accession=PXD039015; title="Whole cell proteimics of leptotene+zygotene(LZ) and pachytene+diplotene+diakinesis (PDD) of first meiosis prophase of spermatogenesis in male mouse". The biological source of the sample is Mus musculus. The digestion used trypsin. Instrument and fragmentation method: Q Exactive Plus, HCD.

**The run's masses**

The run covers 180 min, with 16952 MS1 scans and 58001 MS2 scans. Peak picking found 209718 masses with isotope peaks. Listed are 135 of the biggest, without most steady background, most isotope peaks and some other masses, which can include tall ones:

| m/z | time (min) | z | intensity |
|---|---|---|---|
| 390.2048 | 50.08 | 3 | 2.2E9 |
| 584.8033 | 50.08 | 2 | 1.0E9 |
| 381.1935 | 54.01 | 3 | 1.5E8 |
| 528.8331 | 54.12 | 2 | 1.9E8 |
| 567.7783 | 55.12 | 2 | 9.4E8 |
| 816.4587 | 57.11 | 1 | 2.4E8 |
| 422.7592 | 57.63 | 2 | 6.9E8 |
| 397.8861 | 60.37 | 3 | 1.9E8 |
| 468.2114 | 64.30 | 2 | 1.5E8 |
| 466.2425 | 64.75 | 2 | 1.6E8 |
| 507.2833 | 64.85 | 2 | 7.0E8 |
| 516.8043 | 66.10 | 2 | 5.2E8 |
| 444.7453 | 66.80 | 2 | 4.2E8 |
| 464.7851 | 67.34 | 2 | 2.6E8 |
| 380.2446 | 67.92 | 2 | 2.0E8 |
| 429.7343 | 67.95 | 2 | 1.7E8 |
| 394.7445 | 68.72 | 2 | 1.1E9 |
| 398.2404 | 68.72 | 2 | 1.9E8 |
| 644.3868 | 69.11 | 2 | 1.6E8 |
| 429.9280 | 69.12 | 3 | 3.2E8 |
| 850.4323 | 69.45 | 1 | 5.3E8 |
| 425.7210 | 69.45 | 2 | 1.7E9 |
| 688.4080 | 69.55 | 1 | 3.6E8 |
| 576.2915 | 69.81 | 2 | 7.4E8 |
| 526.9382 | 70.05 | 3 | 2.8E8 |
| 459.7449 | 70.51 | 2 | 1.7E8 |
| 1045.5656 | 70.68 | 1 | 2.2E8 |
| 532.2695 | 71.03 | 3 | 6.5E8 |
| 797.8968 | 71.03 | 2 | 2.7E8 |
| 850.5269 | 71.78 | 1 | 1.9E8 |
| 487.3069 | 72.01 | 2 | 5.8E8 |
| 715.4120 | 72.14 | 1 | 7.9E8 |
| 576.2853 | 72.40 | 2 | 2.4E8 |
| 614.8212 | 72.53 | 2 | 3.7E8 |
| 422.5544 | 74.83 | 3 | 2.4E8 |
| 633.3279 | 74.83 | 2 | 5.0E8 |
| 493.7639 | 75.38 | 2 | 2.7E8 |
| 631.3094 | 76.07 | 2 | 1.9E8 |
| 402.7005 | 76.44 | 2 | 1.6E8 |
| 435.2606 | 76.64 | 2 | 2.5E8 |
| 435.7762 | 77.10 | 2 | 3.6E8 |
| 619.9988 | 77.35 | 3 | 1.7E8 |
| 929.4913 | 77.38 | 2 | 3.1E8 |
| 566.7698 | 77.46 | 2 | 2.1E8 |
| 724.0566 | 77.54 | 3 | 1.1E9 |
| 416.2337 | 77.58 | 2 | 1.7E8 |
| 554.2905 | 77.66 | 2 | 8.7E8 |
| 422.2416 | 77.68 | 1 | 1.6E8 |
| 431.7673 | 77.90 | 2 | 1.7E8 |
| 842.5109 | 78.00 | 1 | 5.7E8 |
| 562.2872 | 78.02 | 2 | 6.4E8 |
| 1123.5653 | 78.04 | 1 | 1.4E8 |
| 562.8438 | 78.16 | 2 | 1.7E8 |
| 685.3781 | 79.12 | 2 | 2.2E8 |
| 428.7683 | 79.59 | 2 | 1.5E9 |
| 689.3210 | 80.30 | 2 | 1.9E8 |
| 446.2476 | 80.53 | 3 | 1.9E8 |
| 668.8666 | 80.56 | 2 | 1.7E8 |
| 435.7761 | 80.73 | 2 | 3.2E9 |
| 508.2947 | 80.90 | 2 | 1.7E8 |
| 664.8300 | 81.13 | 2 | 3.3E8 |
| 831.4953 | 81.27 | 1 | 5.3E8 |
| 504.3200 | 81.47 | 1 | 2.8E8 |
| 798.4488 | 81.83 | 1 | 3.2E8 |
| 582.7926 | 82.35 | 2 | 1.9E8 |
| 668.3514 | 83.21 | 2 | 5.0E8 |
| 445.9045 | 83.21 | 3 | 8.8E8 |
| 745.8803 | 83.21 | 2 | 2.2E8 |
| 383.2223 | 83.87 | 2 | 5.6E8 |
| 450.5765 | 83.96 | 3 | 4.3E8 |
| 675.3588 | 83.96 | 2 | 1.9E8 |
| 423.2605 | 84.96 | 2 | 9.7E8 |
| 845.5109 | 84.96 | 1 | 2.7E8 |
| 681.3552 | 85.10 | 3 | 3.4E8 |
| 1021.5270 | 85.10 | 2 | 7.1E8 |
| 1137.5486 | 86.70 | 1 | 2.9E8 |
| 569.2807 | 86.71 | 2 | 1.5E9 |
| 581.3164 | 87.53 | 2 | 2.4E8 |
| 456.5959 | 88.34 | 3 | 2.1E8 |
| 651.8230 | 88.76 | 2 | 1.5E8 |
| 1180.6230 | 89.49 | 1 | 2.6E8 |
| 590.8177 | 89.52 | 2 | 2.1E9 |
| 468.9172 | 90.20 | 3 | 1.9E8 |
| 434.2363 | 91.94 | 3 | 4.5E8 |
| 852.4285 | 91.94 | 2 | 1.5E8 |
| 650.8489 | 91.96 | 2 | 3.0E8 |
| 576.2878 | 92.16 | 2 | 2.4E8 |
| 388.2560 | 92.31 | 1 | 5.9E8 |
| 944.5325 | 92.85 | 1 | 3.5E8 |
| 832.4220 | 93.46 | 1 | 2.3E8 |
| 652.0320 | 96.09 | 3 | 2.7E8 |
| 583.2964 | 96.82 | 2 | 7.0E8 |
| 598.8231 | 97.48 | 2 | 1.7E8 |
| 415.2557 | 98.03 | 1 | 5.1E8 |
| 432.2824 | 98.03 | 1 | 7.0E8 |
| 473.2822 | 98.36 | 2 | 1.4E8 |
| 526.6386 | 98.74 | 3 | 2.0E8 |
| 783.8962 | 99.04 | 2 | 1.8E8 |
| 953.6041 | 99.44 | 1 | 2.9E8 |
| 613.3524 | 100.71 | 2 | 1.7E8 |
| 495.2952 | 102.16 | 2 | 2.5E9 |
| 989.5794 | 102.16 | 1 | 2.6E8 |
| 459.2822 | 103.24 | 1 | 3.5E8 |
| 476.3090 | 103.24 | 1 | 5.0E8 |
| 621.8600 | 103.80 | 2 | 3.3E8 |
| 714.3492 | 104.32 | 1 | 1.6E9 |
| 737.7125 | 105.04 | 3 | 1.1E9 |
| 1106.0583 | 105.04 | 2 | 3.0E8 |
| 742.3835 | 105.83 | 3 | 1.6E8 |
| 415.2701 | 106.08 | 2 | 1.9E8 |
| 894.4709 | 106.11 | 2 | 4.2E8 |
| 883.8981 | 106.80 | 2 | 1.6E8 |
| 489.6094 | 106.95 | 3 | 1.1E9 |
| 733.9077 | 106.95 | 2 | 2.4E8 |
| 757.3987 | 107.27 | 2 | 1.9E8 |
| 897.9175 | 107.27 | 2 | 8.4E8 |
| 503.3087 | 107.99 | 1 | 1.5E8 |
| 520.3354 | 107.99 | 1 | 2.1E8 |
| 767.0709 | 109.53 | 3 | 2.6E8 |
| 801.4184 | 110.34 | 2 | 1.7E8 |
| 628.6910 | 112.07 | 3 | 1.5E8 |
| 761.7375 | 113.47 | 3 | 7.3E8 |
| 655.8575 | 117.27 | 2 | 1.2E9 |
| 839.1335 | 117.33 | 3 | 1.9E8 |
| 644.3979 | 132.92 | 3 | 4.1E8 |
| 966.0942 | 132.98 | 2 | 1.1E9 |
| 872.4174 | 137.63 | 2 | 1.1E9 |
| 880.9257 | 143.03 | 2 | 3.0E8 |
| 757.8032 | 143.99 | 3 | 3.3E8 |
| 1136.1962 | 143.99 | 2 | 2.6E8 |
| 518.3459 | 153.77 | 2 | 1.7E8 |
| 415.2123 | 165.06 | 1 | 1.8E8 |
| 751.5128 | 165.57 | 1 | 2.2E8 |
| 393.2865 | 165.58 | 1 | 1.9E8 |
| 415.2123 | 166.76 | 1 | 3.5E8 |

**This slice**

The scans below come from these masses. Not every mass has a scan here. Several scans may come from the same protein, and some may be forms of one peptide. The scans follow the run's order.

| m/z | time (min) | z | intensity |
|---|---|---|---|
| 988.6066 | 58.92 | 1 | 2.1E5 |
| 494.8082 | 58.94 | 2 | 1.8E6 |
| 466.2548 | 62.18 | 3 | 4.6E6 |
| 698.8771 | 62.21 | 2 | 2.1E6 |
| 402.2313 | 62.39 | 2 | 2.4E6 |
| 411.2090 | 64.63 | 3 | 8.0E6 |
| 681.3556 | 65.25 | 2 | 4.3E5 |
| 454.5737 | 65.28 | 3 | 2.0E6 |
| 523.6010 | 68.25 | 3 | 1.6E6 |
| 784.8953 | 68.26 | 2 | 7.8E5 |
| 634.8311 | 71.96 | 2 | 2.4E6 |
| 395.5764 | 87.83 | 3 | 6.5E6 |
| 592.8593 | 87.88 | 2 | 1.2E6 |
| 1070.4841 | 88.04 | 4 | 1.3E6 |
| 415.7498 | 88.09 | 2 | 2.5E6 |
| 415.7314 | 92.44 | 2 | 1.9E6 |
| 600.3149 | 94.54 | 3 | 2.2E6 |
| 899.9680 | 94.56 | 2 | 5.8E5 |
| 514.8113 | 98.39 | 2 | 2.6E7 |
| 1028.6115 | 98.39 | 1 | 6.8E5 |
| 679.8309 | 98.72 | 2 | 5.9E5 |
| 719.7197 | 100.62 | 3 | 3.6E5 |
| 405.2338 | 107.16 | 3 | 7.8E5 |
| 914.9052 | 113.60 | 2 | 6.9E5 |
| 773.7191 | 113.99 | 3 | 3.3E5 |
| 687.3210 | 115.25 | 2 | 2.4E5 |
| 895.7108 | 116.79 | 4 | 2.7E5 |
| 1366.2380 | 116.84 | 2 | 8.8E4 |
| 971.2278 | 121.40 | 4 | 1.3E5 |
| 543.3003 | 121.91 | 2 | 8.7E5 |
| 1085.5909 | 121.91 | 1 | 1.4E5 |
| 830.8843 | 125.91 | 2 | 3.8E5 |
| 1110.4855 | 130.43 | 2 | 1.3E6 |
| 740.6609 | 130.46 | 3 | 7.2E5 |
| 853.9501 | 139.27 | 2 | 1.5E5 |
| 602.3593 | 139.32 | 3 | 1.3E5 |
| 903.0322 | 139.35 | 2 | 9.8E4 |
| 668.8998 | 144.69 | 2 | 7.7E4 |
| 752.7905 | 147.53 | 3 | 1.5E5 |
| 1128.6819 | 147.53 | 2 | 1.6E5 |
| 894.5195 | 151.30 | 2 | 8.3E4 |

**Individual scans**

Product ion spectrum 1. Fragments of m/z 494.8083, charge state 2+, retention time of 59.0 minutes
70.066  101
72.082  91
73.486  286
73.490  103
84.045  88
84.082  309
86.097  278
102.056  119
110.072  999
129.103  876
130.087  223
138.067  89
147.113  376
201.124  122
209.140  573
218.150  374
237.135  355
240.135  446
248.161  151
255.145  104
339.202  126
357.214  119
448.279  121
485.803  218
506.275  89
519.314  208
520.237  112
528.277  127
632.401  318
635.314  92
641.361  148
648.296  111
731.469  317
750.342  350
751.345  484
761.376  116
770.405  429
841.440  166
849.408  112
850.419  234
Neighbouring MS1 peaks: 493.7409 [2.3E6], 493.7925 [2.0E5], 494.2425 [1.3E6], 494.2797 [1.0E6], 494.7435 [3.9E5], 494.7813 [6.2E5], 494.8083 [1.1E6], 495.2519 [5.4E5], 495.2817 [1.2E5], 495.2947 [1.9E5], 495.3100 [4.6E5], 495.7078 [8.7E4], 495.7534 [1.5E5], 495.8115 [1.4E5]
Putative peptide: EKVLATVTK, 99%
From: Large ribosomal subunit protein eL6 (Rpl6, P47911)
Fragment ions:
72.08	imm(V)
84.05	imm(E-H2O)
84.08	imm(K-NH3)
86.10	imm(L/I)
102.06	a1
129.10	y1-H2O
130.09	y1-NH3
147.11	y1
240.14	b2-H2O
248.16	y2
339.20	b3-H2O
357.21	b3
448.28	y4
485.80	prec-H2O 2+
519.31	y5
632.40	y6
731.47	y7
Apparently also in the isolation window: HVDEFSPR [z=2] - b2 237.14, y4 506.28, y5 635.31, y6 750.34, y7 849.41

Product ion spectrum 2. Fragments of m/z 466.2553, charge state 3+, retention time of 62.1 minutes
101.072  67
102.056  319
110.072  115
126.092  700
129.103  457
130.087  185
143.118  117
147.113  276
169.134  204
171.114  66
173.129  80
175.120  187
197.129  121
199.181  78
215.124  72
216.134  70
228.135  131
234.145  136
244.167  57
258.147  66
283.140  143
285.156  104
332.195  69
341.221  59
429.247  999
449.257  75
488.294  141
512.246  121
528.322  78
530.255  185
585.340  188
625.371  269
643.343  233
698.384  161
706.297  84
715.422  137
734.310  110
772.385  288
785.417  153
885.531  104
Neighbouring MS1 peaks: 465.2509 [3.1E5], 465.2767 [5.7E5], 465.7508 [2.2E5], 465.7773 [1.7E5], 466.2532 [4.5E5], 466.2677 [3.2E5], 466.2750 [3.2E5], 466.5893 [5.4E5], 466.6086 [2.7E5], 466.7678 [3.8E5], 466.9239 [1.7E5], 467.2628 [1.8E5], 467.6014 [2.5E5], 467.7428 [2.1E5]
Putative peptide: KGQESIEPVPGQK, 99%
From: Translation initiation factor eIF2B subunit gamma (Eif2b3, B1AUN2)
Fragment ions:
101.07	imm(Q)
102.06	imm(E)
129.10	y1-H2O
130.09	y1-NH3
147.11	y1
215.12	y4 2+
258.15	y2-NH3
283.14	int PGQ
332.20	y3
429.25	y4
512.25	b5-H2O
528.32	y5
530.26	b5
625.37	y6
643.34	b6
772.39	b7

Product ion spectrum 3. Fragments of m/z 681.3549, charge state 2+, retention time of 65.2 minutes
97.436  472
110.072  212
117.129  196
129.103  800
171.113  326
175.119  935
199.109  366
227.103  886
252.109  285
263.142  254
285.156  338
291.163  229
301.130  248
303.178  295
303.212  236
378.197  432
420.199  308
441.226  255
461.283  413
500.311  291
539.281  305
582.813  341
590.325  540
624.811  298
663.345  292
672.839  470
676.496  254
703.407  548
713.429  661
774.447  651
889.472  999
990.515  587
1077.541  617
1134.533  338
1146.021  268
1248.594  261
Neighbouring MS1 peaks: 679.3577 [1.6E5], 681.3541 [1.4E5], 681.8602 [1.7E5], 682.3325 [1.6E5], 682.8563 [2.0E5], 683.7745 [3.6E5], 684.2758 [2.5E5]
Putative peptide: LGNSTDALESAKR, 99%
From: Peroxisomal membrane protein 11B (Pex11b, Q9Z210)
Fragment ions:
171.11	b2
175.12	y1
285.16	b3
303.21	y2
461.28	y4
539.28	y10 2+
590.33	y5
624.81	y12 2+
672.84	prec-NH3 2+
703.41	y6
774.45	y7
889.47	y8
990.52	y9
1077.54	y10

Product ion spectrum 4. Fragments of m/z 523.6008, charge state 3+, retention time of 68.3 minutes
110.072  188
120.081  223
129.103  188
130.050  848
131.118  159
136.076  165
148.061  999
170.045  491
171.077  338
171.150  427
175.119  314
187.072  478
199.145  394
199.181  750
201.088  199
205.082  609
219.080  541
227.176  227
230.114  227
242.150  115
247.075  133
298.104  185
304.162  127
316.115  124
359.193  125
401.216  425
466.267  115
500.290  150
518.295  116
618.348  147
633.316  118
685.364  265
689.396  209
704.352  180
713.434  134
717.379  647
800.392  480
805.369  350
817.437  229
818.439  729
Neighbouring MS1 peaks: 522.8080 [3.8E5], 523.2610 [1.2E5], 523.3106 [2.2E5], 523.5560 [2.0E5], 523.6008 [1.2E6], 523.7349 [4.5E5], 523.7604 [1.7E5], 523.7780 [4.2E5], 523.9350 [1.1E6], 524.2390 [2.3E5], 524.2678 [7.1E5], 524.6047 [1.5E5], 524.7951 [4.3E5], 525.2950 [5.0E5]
Putative peptide: VVVHKETELAEEGE, 90%
From: Band 4.1-like protein 2 (Epb41l2, O70318)
Fragment ions:
110.07	imm(H)
130.05	y1-H2O
148.06	y1
171.15	a2
187.07	y2-H2O
199.15	b2
205.08	y2
316.12	y3-H2O
359.19	int KET
518.30	b9 2+

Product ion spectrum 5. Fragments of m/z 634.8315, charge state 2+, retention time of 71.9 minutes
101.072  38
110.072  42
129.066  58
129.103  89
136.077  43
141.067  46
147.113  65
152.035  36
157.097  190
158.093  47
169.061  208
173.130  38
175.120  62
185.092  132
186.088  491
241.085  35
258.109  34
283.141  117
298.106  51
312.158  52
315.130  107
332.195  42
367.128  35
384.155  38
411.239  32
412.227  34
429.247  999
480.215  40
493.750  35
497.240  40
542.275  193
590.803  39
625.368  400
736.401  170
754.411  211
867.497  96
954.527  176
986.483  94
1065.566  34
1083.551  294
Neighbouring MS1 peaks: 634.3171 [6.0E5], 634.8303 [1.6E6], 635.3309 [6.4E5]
Compared with scan 2, the neutral mass is about 128.10 Da lighter. The peaks in common include scan 2's y1, y3, y4 and y6.
Putative peptide: GQESIEPVPGQK, 99%
From: Translation initiation factor eIF2B subunit gamma (Eif2b3, B1AUN2)
Fragment ions:
101.07	imm(Q)
129.10	y1-H2O
147.11	y1
158.09	a2
169.06	b2-NH3
186.09	b2
258.11	int QE
283.14	int PGQ
298.11	b3-NH3
315.13	b3
332.20	y3
384.16	b4-H2O
411.24	y4-H2O
429.25	y4
497.24	b5-H2O
625.37	y6
736.40	y7-H2O
754.41	y7
867.50	y8
954.53	y9
1065.57	y10-H2O

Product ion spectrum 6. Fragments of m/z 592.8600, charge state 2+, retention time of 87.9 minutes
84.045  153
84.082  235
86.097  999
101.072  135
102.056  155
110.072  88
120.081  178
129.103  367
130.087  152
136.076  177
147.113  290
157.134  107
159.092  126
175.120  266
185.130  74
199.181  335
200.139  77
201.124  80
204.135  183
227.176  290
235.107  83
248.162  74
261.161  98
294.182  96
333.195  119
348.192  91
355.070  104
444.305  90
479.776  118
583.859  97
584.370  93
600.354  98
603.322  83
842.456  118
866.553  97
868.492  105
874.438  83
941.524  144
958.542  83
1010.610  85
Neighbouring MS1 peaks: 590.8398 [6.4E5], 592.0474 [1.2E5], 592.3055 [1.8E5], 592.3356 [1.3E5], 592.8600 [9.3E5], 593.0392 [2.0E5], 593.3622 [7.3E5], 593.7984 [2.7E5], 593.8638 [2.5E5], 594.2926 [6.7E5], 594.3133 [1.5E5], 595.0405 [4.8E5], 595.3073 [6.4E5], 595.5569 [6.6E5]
Putative peptide: LIVSVNDLRR, 85%
From: DNA replication licensing factor MCM3 (Mcm3, P25206)
Fragment ions:
86.10	imm(L/I)
175.12	y1
199.18	a2
227.18	b2
444.31	y3
479.78	y8 2+
583.86	prec-H2O 2+
842.46	y7-NH3
941.52	y8-NH3
958.54	y8
1010.61	b9

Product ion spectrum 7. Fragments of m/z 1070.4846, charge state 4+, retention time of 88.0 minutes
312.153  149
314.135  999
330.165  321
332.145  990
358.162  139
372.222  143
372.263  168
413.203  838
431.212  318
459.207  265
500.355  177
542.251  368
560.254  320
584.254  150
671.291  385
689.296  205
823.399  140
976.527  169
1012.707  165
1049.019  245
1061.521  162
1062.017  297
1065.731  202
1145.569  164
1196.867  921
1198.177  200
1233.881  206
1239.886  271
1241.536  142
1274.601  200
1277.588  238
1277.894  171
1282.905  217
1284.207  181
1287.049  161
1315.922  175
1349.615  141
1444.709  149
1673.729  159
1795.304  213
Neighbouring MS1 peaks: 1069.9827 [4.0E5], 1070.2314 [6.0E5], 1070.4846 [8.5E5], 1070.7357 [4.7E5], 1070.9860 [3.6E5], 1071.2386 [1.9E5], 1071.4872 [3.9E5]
Putative peptide: no peptide assigned

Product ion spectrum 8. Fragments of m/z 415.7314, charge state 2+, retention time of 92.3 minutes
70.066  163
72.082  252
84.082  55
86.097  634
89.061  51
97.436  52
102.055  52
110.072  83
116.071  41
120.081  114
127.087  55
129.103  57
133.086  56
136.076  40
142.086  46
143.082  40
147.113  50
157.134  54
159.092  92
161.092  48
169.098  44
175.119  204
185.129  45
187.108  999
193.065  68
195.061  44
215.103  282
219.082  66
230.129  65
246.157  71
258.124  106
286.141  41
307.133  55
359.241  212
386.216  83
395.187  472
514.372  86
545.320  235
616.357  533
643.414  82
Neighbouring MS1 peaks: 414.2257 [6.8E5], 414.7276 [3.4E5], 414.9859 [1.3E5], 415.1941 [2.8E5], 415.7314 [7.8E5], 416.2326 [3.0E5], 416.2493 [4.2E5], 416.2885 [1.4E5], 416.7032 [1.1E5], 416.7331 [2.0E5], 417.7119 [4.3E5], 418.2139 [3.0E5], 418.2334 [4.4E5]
Putative peptide: DVAWIAR, 99%
From: Tumor rejection antigen P815A (Trap1a, P19473)
Fragment ions:
72.08	imm(V)
86.10	imm(L/I)
157.13	int IA-CO
159.09	imm(W)
175.12	y1
185.13	int IA
187.11	a2
215.10	b2
230.13	int AW-CO
246.16	y2
258.12	int AW
286.14	b3
359.24	y3
545.32	y4
616.36	y5

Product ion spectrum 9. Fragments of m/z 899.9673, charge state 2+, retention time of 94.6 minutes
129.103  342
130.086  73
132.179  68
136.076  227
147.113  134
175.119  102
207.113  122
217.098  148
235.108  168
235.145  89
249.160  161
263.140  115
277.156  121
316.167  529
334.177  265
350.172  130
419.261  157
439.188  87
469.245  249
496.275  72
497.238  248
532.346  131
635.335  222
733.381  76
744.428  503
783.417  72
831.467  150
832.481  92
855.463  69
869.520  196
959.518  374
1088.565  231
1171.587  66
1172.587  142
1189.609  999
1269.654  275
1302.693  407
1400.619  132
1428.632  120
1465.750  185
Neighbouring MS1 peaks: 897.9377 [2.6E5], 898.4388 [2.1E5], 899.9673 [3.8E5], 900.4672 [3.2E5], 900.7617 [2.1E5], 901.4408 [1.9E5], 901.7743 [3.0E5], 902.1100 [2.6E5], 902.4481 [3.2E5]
Putative peptide: FSVYITESQPDLSGKK, 99%
From: Translation initiation factor eIF2B subunit alpha (Eif2b1, Q99LC8)
Fragment ions:
129.10	y1-H2O
130.09	y1-NH3
136.08	imm(Y)
147.11	y1
207.11	a2
217.10	b2-H2O
235.11	b2
235.15	int VY-CO
249.16	int YI-CO
263.14	int VY
277.16	int YI
316.17	b3-H2O
334.18	b3
350.17	int SVY
419.26	y4
469.25	a4
497.24	b4
532.35	y5
733.38	y13 2+
744.43	y7
855.46	y8-NH3
959.52	y9
1088.57	y10
1171.59	y11-H2O
1172.59	y11-NH3
1189.61	y11
1302.69	y12
1465.75	y13

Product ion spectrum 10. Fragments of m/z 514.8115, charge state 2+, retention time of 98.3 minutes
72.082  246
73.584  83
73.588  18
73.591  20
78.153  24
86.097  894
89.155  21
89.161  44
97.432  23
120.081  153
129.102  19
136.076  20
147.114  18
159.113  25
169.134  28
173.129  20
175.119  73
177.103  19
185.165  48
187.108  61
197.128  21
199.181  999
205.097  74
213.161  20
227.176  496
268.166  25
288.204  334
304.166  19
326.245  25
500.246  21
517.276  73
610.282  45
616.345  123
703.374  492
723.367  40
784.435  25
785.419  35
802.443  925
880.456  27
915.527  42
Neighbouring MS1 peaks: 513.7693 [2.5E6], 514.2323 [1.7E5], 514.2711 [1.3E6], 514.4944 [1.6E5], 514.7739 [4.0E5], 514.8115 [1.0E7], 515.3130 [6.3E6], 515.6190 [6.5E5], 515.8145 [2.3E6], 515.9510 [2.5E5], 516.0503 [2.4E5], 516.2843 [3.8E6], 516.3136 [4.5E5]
Compared with scan 6, this peptide measures about 156.10 Da lighter. Shared peaks include that scan's b2 and y1. Shifted by that mass: that scan's y3 to 288.20 (y2 here), y8 to 802.44 (y7 here).
Putative peptide: LIVSVNDLR, 99%
From: DNA replication licensing factor MCM3 (Mcm3, P25206)
Fragment ions:
72.08	imm(V)
86.10	imm(L/I)
159.11	int VS-CO
175.12	y1
185.17	int IV-CO
187.11	int VS
199.18	a2
213.16	int IV
227.18	b2
288.20	y2
326.25	b3
500.25	y4-NH3
517.28	y4
616.35	y5
703.37	y6
784.44	y7-H2O
785.42	y7-NH3
802.44	y7
915.53	y8

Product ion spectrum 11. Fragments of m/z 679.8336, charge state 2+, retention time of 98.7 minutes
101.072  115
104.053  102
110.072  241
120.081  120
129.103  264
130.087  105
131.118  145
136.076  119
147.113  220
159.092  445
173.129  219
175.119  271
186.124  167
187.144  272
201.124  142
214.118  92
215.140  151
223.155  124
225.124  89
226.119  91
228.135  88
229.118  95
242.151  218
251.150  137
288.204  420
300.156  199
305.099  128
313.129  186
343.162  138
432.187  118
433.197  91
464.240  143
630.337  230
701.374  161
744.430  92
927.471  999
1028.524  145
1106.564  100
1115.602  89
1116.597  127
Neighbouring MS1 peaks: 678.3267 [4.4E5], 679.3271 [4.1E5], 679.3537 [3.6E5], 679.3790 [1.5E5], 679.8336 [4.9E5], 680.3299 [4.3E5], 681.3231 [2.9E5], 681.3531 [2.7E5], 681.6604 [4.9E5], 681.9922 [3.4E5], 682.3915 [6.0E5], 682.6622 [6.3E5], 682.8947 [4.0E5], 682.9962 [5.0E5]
Putative peptide: GSWTPEAPGFGPR, 90%
From: Beclin 1-associated autophagy-related key regulator (Atg14, Q8CDJ3)
Fragment ions:
120.08	imm(F)
159.09	imm(W)
175.12	y1
226.12	int APG
313.13	b3-H2O
432.19	b4
464.24	y9 2+
630.34	y6
701.37	y7
927.47	y9
1028.52	y10

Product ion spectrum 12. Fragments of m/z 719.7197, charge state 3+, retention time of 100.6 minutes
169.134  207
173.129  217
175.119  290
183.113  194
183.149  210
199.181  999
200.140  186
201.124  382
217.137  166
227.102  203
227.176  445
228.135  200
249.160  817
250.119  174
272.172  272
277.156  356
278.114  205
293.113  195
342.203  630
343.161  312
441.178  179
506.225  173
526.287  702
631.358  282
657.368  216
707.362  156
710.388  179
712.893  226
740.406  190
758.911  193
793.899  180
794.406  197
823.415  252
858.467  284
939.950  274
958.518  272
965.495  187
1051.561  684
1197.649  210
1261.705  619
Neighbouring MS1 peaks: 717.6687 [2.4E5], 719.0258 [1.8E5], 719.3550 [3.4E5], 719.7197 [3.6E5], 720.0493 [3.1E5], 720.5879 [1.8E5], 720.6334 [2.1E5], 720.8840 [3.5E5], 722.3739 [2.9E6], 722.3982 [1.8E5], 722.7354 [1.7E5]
Putative peptide: IIDINYYPIPEAHLSNKR at M+1, 85%
From: Ribonucleoside-diphosphate reductase large subunit (Rrm1, P07742)
Fragment ions:
173.13	int LS-CO
175.12	y1
183.11	int LS-H2O
199.18	a2
200.14	int IN-CO
201.12	int LS
227.10	int PE
227.18	b2
228.14	int IN
250.12	int NY-CO
278.11	int NY
342.20	b3
343.16	int DIN
441.18	int NYY
506.23	int DINY
526.29	y9 2+
631.36	y11 2+
712.89	y12 2+
965.50	y16 2+
1051.56	y9
1261.71	y11

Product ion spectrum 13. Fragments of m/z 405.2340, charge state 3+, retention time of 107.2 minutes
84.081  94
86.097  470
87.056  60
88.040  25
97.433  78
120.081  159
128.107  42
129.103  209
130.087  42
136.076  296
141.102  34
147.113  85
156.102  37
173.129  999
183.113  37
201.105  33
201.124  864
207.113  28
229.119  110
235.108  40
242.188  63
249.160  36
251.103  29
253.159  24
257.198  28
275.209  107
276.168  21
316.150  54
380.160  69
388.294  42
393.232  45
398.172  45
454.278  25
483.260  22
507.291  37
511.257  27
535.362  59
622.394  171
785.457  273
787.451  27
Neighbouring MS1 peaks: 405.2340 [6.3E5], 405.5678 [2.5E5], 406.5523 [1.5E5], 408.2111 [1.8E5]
Putative peptide: SLDIYSFIKK, 99%
From: Translation initiation factor eIF2B subunit gamma (Eif2b3, B1AUN2)
Fragment ions:
84.08	imm(K-NH3)
86.10	imm(L/I)
88.04	imm(D)
120.08	imm(F)
129.10	y1-H2O
130.09	y1-NH3
136.08	imm(Y)
147.11	y1
173.13	a2
183.11	b2-H2O
201.12	b2
207.11	int SF-CO
229.12	int LD
235.11	int SF
242.19	int IK
251.10	int YS
257.20	y2-H2O
275.21	y2
316.15	b3
380.16	int YSF-H2O
388.29	y3
393.23	y6 2+
398.17	int YSF
507.29	y8 2+
511.26	int IYSF
535.36	y4
622.39	y5
785.46	y6

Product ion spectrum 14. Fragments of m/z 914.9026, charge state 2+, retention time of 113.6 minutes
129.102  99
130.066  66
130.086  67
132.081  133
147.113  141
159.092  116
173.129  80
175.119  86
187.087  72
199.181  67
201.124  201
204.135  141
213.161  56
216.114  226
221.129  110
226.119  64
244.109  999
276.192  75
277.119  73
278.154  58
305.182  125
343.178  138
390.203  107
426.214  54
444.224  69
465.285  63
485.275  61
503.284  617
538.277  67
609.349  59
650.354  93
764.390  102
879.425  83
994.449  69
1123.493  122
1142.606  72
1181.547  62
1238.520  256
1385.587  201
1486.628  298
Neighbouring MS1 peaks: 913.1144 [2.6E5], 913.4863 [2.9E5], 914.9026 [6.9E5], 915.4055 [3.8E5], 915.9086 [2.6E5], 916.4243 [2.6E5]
Putative peptide: GWVTFDEDDNFPTTGK, 90%
From: Synaptojanin-1 (Synj1, Q8CHC4)
Fragment ions:
129.10	y1-H2O
130.09	y1-NH3
147.11	y1
159.09	imm(W)
173.13	int VT-CO
201.12	int VT
204.14	y2
216.11	a2
244.11	b2
305.18	y3
343.18	b3
426.21	b4-H2O
444.22	b4
485.28	y5-H2O
503.28	y5
650.35	y6
764.39	y7
879.43	y8
994.45	y9
1123.49	y10
1238.52	y11
1385.59	y12
1486.63	y13

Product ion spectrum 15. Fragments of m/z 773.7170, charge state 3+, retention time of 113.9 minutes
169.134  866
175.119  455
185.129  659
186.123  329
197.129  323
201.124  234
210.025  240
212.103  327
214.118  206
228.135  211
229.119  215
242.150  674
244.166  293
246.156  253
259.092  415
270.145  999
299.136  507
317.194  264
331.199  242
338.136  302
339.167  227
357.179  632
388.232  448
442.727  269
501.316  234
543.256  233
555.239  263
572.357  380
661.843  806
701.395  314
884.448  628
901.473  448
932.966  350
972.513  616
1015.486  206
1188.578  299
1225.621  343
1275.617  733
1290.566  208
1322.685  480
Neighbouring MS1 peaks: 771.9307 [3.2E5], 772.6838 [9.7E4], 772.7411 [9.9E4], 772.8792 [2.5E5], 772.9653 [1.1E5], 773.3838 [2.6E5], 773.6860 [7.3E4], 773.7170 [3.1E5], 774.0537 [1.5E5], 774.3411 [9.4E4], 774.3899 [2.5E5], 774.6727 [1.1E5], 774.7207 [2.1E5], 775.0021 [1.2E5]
Putative peptide: EEPVPNSPFPPLMPLSHDTSK, 90%
From: Synaptojanin-1 (Synj1, Q8CHC4)
Fragment ions:
259.09	b2
299.14	int PNS
338.14	b3-H2O
442.73	y8 2+
543.26	int PNSPF
661.84	y12 2+
884.45	y8
932.97	y17 2+
1015.49	y9
1225.62	y11
1322.69	y12

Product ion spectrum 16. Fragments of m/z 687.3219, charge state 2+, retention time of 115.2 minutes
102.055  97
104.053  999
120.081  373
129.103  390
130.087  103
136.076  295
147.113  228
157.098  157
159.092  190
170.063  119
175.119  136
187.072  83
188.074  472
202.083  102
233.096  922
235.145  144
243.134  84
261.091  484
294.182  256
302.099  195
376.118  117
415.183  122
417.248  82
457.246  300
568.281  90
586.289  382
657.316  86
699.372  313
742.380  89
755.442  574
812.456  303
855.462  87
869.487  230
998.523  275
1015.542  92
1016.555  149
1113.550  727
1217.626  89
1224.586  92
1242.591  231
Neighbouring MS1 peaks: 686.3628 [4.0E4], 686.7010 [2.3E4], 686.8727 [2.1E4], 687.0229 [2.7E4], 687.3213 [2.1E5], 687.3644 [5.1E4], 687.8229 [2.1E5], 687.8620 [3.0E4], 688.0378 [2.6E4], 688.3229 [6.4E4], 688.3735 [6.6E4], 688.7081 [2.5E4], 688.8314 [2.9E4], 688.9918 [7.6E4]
Putative peptide: MEDGELIEYFK, 99%
From: Translation initiation factor eIF2B subunit alpha (Eif2b1, Q99LC8)
Fragment ions:
102.06	imm(E)
104.05	imm(M)
120.08	imm(F)
129.10	y1-H2O
130.09	y1-NH3
136.08	imm(Y)
147.11	y1
187.07	int GE
233.10	a2
243.13	int EL
261.09	b2
294.18	y2
302.10	int EDG
376.12	b3
415.18	int DGEL
457.25	y3
568.28	y4-H2O
586.29	y4
699.37	y5
812.46	y6
998.52	y8
1113.55	y9
1224.59	y10-H2O
1242.59	y10

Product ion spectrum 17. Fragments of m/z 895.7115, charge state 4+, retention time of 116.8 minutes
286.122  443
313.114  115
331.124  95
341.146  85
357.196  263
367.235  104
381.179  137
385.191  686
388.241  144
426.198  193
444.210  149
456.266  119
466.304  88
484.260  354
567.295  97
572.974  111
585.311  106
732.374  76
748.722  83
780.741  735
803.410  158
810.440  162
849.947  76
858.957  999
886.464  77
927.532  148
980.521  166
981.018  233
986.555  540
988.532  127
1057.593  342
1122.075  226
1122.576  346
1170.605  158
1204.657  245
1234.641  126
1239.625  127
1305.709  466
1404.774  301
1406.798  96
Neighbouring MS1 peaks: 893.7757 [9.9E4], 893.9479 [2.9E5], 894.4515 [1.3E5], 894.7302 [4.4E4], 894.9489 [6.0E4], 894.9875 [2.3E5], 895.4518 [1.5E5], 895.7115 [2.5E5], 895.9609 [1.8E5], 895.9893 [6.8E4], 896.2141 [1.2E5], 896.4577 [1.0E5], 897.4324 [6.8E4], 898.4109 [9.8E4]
Putative peptide: SLDGAPIGVVDQSPPGEGSVPGPGVISYTTIQDGRR at M+1, 60%
From: Band 4.1-like protein 2 (Epb41l2, O70318), if the peptide is right
Fragment ions:
313.11	int DQS-H2O
331.12	int DQS
341.15	int DGAP
367.24	int PIGV
381.18	int PPGE
388.24	y3
426.20	b5-H2O
444.21	b5
466.30	int PIGVV
572.97	y16 3+
780.74	y23 3+
810.44	b9
849.95	y16-H2O 2+
858.96	y16 2+
980.52	y19 2+
981.02	y19 2+ isotope
1122.08	y22 2+
1122.58	y22 2+ isotope
1170.61	y23 2+
1239.63	b13

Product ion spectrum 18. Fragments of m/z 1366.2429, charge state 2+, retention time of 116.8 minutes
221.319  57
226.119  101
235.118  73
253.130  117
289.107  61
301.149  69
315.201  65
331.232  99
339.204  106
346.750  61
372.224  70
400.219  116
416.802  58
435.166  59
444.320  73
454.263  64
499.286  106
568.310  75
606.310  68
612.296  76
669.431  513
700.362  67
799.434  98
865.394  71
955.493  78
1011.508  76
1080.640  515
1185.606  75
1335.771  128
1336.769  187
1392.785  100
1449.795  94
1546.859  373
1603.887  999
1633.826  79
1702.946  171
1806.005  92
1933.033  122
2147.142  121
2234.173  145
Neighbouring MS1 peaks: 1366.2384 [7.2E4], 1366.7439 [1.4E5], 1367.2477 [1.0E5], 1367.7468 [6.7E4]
Putative peptide: VSGVGVSGGVETVGPGGPGTPGGSLPQLALK, 90%
From: Peroxisomal membrane protein 11B (Pex11b, Q9Z210)
Fragment ions:
226.12	b3-H2O
301.15	int SGVG
331.23	y3
339.20	int LPQ
372.22	a5
400.22	b5
444.32	y4
499.29	b6
568.31	b7-H2O
669.43	y6
700.36	b9
799.43	b10
1011.51	b12-H2O
1080.64	y11
1185.61	b14
1335.77	y14
1336.77	y14 isotope
1392.79	y15
1449.80	y16
1546.86	y17
1603.89	y18
1633.83	b20-H2O
1702.95	y19
1933.03	y21

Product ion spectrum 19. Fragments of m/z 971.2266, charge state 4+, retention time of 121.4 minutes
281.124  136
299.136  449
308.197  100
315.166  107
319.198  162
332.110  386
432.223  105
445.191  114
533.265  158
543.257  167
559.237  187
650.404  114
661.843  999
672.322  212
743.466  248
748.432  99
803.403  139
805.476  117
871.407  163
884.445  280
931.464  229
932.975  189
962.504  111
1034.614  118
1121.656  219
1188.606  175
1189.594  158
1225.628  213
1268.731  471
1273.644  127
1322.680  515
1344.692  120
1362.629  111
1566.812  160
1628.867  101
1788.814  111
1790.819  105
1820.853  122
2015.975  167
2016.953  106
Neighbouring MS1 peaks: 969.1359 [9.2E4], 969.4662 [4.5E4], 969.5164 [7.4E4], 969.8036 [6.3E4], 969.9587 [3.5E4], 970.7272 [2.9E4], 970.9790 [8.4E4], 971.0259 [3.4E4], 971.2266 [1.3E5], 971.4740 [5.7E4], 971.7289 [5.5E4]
Putative peptide: VQSQESEATSWLSKEEPVPNSPFPPLMPLSHDTSK at M+2, 50%; VQSQ(+0.98)ESEATSWLSKEEPVPNSPFPPLMPLSHDTSK at M+1, 5%
Deamidation and a 13C precursor both add about 1 Da.
From: Synaptojanin-1 (Synj1, Q8CHC4), if the peptide is right
Fragment ions (top candidate):
281.12	int PNS-H2O
299.14	int PNS
308.20	int PPL
315.17	b3
543.26	int PNSPF
661.84	y12 2+
884.45	y8
932.98	y17 2+
1225.63	y11
1322.68	y12
1566.81	y14
2015.98	b18

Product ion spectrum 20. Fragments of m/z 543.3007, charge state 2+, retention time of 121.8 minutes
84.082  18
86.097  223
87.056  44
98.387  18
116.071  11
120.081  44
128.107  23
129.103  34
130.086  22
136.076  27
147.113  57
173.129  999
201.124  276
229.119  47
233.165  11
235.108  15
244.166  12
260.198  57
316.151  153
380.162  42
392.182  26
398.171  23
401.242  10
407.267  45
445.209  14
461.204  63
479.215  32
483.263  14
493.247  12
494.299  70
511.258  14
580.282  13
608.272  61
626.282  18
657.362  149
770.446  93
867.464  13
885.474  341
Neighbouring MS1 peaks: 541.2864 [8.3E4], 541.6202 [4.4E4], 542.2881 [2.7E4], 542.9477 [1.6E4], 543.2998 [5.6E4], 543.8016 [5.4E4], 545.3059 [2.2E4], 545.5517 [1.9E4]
Against scan 13, the neutral mass is about 128.09 Da lighter. Recurring here: scan 13's b2, b3 and y1. Shifted by that mass: scan 13's y3 to 260.20 (y2 here), y4 to 407.27 (y3 here), y5 to 494.30 (y4 here), y6 to 657.36 (y5 here).
Putative peptide: SLDIYSFIK, 99%
From: Translation initiation factor eIF2B subunit gamma (Eif2b3, B1AUN2)
Fragment ions:
84.08	imm(K-NH3)
86.10	imm(L/I)
120.08	imm(F)
129.10	y1-H2O
130.09	y1-NH3
136.08	imm(Y)
147.11	y1
173.13	a2
201.12	b2
229.12	int LD
235.11	int SF
260.20	y2
316.15	b3
380.16	int YSF-H2O
392.18	int DIY
398.17	int YSF
407.27	y3
479.22	int DIYS
494.30	y4
511.26	int IYSF
657.36	y5
770.45	y6
867.46	y7-H2O
885.47	y7

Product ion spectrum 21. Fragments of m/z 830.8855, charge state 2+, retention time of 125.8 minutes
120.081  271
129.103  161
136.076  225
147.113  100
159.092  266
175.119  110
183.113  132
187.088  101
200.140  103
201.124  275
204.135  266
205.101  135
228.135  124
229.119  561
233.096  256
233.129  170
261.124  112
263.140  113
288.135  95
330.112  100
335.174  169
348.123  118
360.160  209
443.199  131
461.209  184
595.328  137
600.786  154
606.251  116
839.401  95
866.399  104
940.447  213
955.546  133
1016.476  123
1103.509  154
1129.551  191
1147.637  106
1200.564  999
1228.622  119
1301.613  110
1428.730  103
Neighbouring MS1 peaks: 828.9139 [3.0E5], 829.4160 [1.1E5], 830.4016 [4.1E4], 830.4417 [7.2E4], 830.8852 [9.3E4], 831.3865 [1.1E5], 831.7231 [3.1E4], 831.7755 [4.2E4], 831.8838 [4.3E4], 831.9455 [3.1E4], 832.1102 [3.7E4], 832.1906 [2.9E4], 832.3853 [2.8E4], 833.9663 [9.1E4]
Putative peptide: LDMTPYTEDFLMGK, 99%
From: Ubiquitin carboxyl-terminal hydrolase 34 (Usp34, Q6ZQ93)
Fragment ions:
120.08	imm(F)
129.10	y1-H2O
136.08	imm(Y)
147.11	y1
201.12	a2
204.14	y2
205.10	int MT-CO
229.12	b2
233.10	int MT
233.13	int PY-CO
261.12	int PY
330.11	int DMT-H2O
335.17	y3
348.12	int DMT
360.16	b3
443.20	b4-H2O
461.21	b4
595.33	y5
600.79	y10 2+
839.40	y7
940.45	y8
1103.51	y9
1200.56	y10
1301.61	y11

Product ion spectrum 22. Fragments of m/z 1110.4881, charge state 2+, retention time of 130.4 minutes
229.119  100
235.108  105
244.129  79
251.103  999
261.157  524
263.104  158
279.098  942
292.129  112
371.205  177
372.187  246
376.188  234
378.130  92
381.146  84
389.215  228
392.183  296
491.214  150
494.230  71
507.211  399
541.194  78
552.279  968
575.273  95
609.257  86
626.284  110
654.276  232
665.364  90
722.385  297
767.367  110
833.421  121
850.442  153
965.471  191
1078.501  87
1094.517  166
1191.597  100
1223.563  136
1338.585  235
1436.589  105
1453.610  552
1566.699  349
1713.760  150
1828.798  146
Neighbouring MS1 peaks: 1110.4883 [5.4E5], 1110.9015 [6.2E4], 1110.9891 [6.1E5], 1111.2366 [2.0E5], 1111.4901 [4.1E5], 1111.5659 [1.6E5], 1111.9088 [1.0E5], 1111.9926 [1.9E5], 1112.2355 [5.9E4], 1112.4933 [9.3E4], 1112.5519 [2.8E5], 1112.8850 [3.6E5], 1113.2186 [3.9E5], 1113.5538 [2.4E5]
Putative peptide: DYLDFLDDEEDQGIYQNK, 99%
From: DNA replication licensing factor MCM3 (Mcm3, P25206)
Fragment ions:
229.12	int LD
235.11	int DF-CO
244.13	y2-NH3
251.10	a2
261.16	y2
263.10	int DF
279.10	b2
292.13	int YQ
371.21	y3-H2O
372.19	y3-NH3
376.19	int LDF
389.22	y3
392.18	b3
491.21	int DFLD
507.21	b4
552.28	y4
626.28	a5
654.28	b5
665.36	y5
722.39	y6
767.37	b6
833.42	y7-NH3
850.44	y7
965.47	y8
1094.52	y9
1223.56	y10
1338.59	y11
1436.59	y12-NH3
1453.61	y12
1566.70	y13
1713.76	y14
1828.80	y15

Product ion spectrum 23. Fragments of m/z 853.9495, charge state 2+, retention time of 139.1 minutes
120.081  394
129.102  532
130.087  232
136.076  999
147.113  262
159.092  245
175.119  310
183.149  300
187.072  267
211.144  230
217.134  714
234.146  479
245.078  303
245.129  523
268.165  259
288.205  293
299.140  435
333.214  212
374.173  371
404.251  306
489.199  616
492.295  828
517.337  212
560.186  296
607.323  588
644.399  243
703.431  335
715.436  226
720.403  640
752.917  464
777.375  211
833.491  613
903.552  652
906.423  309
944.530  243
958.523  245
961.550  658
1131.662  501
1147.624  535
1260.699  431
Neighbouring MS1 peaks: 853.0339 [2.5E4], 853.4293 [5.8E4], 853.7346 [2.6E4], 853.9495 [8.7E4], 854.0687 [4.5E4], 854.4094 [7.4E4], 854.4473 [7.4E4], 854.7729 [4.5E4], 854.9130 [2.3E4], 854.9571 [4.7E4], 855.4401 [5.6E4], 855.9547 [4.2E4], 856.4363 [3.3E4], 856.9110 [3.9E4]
Putative peptide: SDPFEDLSLSVLAVSK, 99%
From: Synaptojanin-1 (Synj1, Q8CHC4)
Fragment ions:
120.08	imm(F)
129.10	y1-H2O
130.09	y1-NH3
147.11	y1
234.15	y2
333.21	y3
374.17	int PFE
404.25	y4
489.20	int DPFE
517.34	y5
703.43	y7
752.92	y14 2+
903.55	y9
1131.66	y11
1260.70	y12

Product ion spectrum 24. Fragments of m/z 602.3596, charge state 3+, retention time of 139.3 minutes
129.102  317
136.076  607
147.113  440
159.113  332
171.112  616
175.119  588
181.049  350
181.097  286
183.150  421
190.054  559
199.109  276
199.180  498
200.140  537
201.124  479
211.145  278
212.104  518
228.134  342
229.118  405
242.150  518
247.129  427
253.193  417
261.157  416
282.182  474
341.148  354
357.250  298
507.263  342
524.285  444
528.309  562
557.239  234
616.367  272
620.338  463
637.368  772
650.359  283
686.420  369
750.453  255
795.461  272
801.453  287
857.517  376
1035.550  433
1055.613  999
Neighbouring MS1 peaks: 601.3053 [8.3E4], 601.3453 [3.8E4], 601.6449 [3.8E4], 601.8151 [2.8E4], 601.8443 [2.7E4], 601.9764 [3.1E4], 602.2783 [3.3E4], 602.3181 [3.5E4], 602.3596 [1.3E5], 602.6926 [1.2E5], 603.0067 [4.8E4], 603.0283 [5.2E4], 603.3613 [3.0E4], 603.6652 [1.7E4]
Putative peptide: QLNPALIPTLQELLNK, 99%
From: Ubiquitin carboxyl-terminal hydrolase 34 (Usp34, Q6ZQ93)
Fragment ions:
129.10	y1-H2O
147.11	y1
242.15	b2
261.16	y2
282.18	int PAL
507.26	b5-NH3
524.29	b5
528.31	y9 2+
616.37	y5
620.34	b6-NH3
637.37	b6
750.45	b7
857.52	y7
1055.61	y9

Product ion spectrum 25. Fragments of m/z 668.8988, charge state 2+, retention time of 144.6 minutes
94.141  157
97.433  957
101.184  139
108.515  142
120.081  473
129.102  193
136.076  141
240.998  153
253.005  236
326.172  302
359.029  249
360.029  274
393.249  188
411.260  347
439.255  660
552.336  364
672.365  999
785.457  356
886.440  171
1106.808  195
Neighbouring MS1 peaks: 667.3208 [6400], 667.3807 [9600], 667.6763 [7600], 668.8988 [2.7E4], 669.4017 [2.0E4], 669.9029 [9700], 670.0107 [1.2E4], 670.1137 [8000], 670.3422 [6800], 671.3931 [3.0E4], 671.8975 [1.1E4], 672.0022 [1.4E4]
Putative peptide: (-17.03)-QLTLLIPETAVR, 90%
From: Ubiquitin carboxyl-terminal hydrolase 34 (Usp34, Q6ZQ93)
Fragment ions:
326.17	b3
411.26	a4
439.26	b4
552.34	b5
672.37	y6
785.46	y7

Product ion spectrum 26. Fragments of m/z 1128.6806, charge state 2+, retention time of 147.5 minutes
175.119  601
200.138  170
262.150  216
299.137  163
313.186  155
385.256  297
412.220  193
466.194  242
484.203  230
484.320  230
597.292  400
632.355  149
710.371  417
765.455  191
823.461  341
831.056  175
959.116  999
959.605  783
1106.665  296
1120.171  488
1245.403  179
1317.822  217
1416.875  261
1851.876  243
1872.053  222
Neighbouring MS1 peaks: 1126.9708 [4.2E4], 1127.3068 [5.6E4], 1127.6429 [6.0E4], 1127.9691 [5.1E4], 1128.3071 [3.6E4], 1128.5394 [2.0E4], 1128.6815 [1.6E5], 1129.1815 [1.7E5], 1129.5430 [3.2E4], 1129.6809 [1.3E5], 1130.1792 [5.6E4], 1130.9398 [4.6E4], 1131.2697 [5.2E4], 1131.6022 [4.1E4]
Putative peptide: (-17.03)-QLDSGLLLVTGPLVINRVPLR, 90%
From: Large ribosomal subunit protein eL6 (Rpl6, P47911)
Fragment ions:
175.12	y1
385.26	y3
466.19	b5-H2O
484.20	b5
484.32	y4
597.29	b6
710.37	b7
823.46	b8
959.12	y18 2+
1120.17	prec-NH3 2+
1317.82	y12-NH3
1416.88	y13-NH3

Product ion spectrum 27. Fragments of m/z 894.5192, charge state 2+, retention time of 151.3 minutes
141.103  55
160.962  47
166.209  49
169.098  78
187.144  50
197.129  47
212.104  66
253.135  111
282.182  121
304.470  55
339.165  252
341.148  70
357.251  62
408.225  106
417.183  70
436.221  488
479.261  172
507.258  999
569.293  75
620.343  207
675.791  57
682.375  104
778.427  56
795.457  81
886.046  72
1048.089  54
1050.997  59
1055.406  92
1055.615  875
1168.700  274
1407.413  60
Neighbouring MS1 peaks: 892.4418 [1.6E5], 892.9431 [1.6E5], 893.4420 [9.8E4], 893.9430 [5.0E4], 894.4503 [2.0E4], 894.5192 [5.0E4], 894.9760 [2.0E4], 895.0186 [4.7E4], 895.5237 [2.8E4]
Compared with scan 24, this peptide measures about 17.03 Da lighter. Recurring here: scan 24's y9. Moved by the same mass: that scan's b5 to 507.26, b6 to 620.34.
Putative peptide: (-17.03)-QLNPALIPTLQELLNK, 90%
From: Ubiquitin carboxyl-terminal hydrolase 34 (Usp34, Q6ZQ93)
Fragment ions:
141.10	int PA-CO
169.10	int PA
197.13	a2
212.10	int NP
282.18	int PAL
339.17	b3
408.23	a4
436.22	b4
479.26	a5
507.26	b5
569.29	int PTLQE
620.34	b6
682.38	int PTLQEL
1055.62	y9
1168.70	y10

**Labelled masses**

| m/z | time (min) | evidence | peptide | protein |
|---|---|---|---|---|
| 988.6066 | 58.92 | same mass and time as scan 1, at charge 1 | EKVLATVTK | Rpl6 |
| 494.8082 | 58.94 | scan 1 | EKVLATVTK | Rpl6 |
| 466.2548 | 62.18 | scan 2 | KGQESIEPVPGQK | Eif2b3 |
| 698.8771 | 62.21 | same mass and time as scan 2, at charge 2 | KGQESIEPVPGQK | Eif2b3 |
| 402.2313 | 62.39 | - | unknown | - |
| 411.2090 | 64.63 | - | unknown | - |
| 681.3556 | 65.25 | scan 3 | LGNSTDALESAKR | Pex11b |
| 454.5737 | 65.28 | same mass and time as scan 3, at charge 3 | LGNSTDALESAKR | Pex11b |
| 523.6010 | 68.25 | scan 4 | VVVHKETELAEEGE | Epb41l2 |
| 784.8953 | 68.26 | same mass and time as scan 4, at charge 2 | VVVHKETELAEEGE | Epb41l2 |
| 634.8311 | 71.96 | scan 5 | GQESIEPVPGQK | Eif2b3 |
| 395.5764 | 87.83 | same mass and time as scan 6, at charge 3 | LIVSVNDLRR | Mcm3 |
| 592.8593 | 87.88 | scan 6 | LIVSVNDLRR | Mcm3 |
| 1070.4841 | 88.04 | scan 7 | unknown | - |
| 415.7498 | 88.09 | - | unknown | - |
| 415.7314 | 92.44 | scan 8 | DVAWIAR | Trap1a |
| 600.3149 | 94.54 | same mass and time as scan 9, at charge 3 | FSVYITESQPDLSGKK | Eif2b1 |
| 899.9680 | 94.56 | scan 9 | FSVYITESQPDLSGKK | Eif2b1 |
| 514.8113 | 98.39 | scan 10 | LIVSVNDLR | Mcm3 |
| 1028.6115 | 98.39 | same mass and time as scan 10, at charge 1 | LIVSVNDLR | Mcm3 |
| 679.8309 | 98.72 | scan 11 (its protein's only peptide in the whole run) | GSWTPEAPGFGPR | Atg14 (rests on one peptide) |
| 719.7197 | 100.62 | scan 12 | IIDINYYPIPEAHLSNKR at M+1 | Rrm1 |
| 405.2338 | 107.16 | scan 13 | SLDIYSFIKK | Eif2b3 |
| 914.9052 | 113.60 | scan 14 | GWVTFDEDDNFPTTGK | Synj1 |
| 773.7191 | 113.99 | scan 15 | EEPVPNSPFPPLMPLSHDTSK | Synj1 |
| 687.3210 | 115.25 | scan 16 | MEDGELIEYFK | Eif2b1 |
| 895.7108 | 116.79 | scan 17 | SLDGAPIGVVDQSPPGEGSVPGPGVISYTTIQDGRR at M+1 (uncertain) | Epb41l2, if the peptide is right |
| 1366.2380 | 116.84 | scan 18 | VSGVGVSGGVETVGPGGPGTPGGSLPQLALK | Pex11b |
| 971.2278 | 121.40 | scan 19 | VQSQESEATSWLSKEEPVPNSPFPPLMPLSHDTSK at M+2 (uncertain) | Synj1, if the peptide is right |
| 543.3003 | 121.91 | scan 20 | SLDIYSFIK | Eif2b3 |
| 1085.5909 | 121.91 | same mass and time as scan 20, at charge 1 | SLDIYSFIK | Eif2b3 |
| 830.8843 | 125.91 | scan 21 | LDMTPYTEDFLMGK | Usp34 |
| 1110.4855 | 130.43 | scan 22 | DYLDFLDDEEDQGIYQNK | Mcm3 |
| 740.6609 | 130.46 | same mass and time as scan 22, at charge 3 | DYLDFLDDEEDQGIYQNK | Mcm3 |
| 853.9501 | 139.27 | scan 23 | SDPFEDLSLSVLAVSK | Synj1 |
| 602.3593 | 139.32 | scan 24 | QLNPALIPTLQELLNK | Usp34 |
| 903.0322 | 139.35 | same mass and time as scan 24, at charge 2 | QLNPALIPTLQELLNK | Usp34 |
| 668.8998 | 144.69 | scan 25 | (-17.03)-QLTLLIPETAVR | Usp34 |
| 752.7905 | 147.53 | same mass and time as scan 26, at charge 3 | (-17.03)-QLDSGLLLVTGPLVINRVPLR | Rpl6 |
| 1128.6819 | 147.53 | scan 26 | (-17.03)-QLDSGLLLVTGPLVINRVPLR | Rpl6 |
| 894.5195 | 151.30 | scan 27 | (-17.03)-QLNPALIPTLQELLNK | Usp34 |

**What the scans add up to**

- Scans 1 and 26: 2 peptides of Large ribosomal subunit protein eL6 (Rpl6, P47911). These scans cover residues 94-102 and 175-195 of its 296 residues.
- Scans 2, 5, 13 and 20: 4 peptides of Translation initiation factor eIF2B subunit gamma (Eif2b3, B1AUN2). These scans cover residues 134-146 and 260-269 of its 452 residues.
- Scans 3 and 18: 2 peptides of Peroxisomal membrane protein 11B (Pex11b, Q9Z210). These scans cover residues 61-73 and 159-189 of its 259 residues.
- Scans 6, 10 and 22: 3 peptides of DNA replication licensing factor MCM3 (Mcm3, P25206). These scans cover residues 18-35 and 47-56 of its 812 residues.
- Scans 9 and 16: 2 peptides of Translation initiation factor eIF2B subunit alpha (Eif2b1, Q99LC8). These scans cover residues 1-11 and 148-163 of its 305 residues.
- Scans 14, 15 and 23: 3 peptides of Synaptojanin-1 (Synj1, Q8CHC4). These scans cover residues 1327-1342, 1439-1459 and 1486-1501 of its 1574 residues. Scan 19 may belong here too.
- Scans 21, 24, 25 and 27: 3 peptides of Ubiquitin carboxyl-terminal hydrolase 34 (Usp34, Q6ZQ93). These scans cover residues 1696-1707, 2150-2163 and 3344-3359 of its 3582 residues.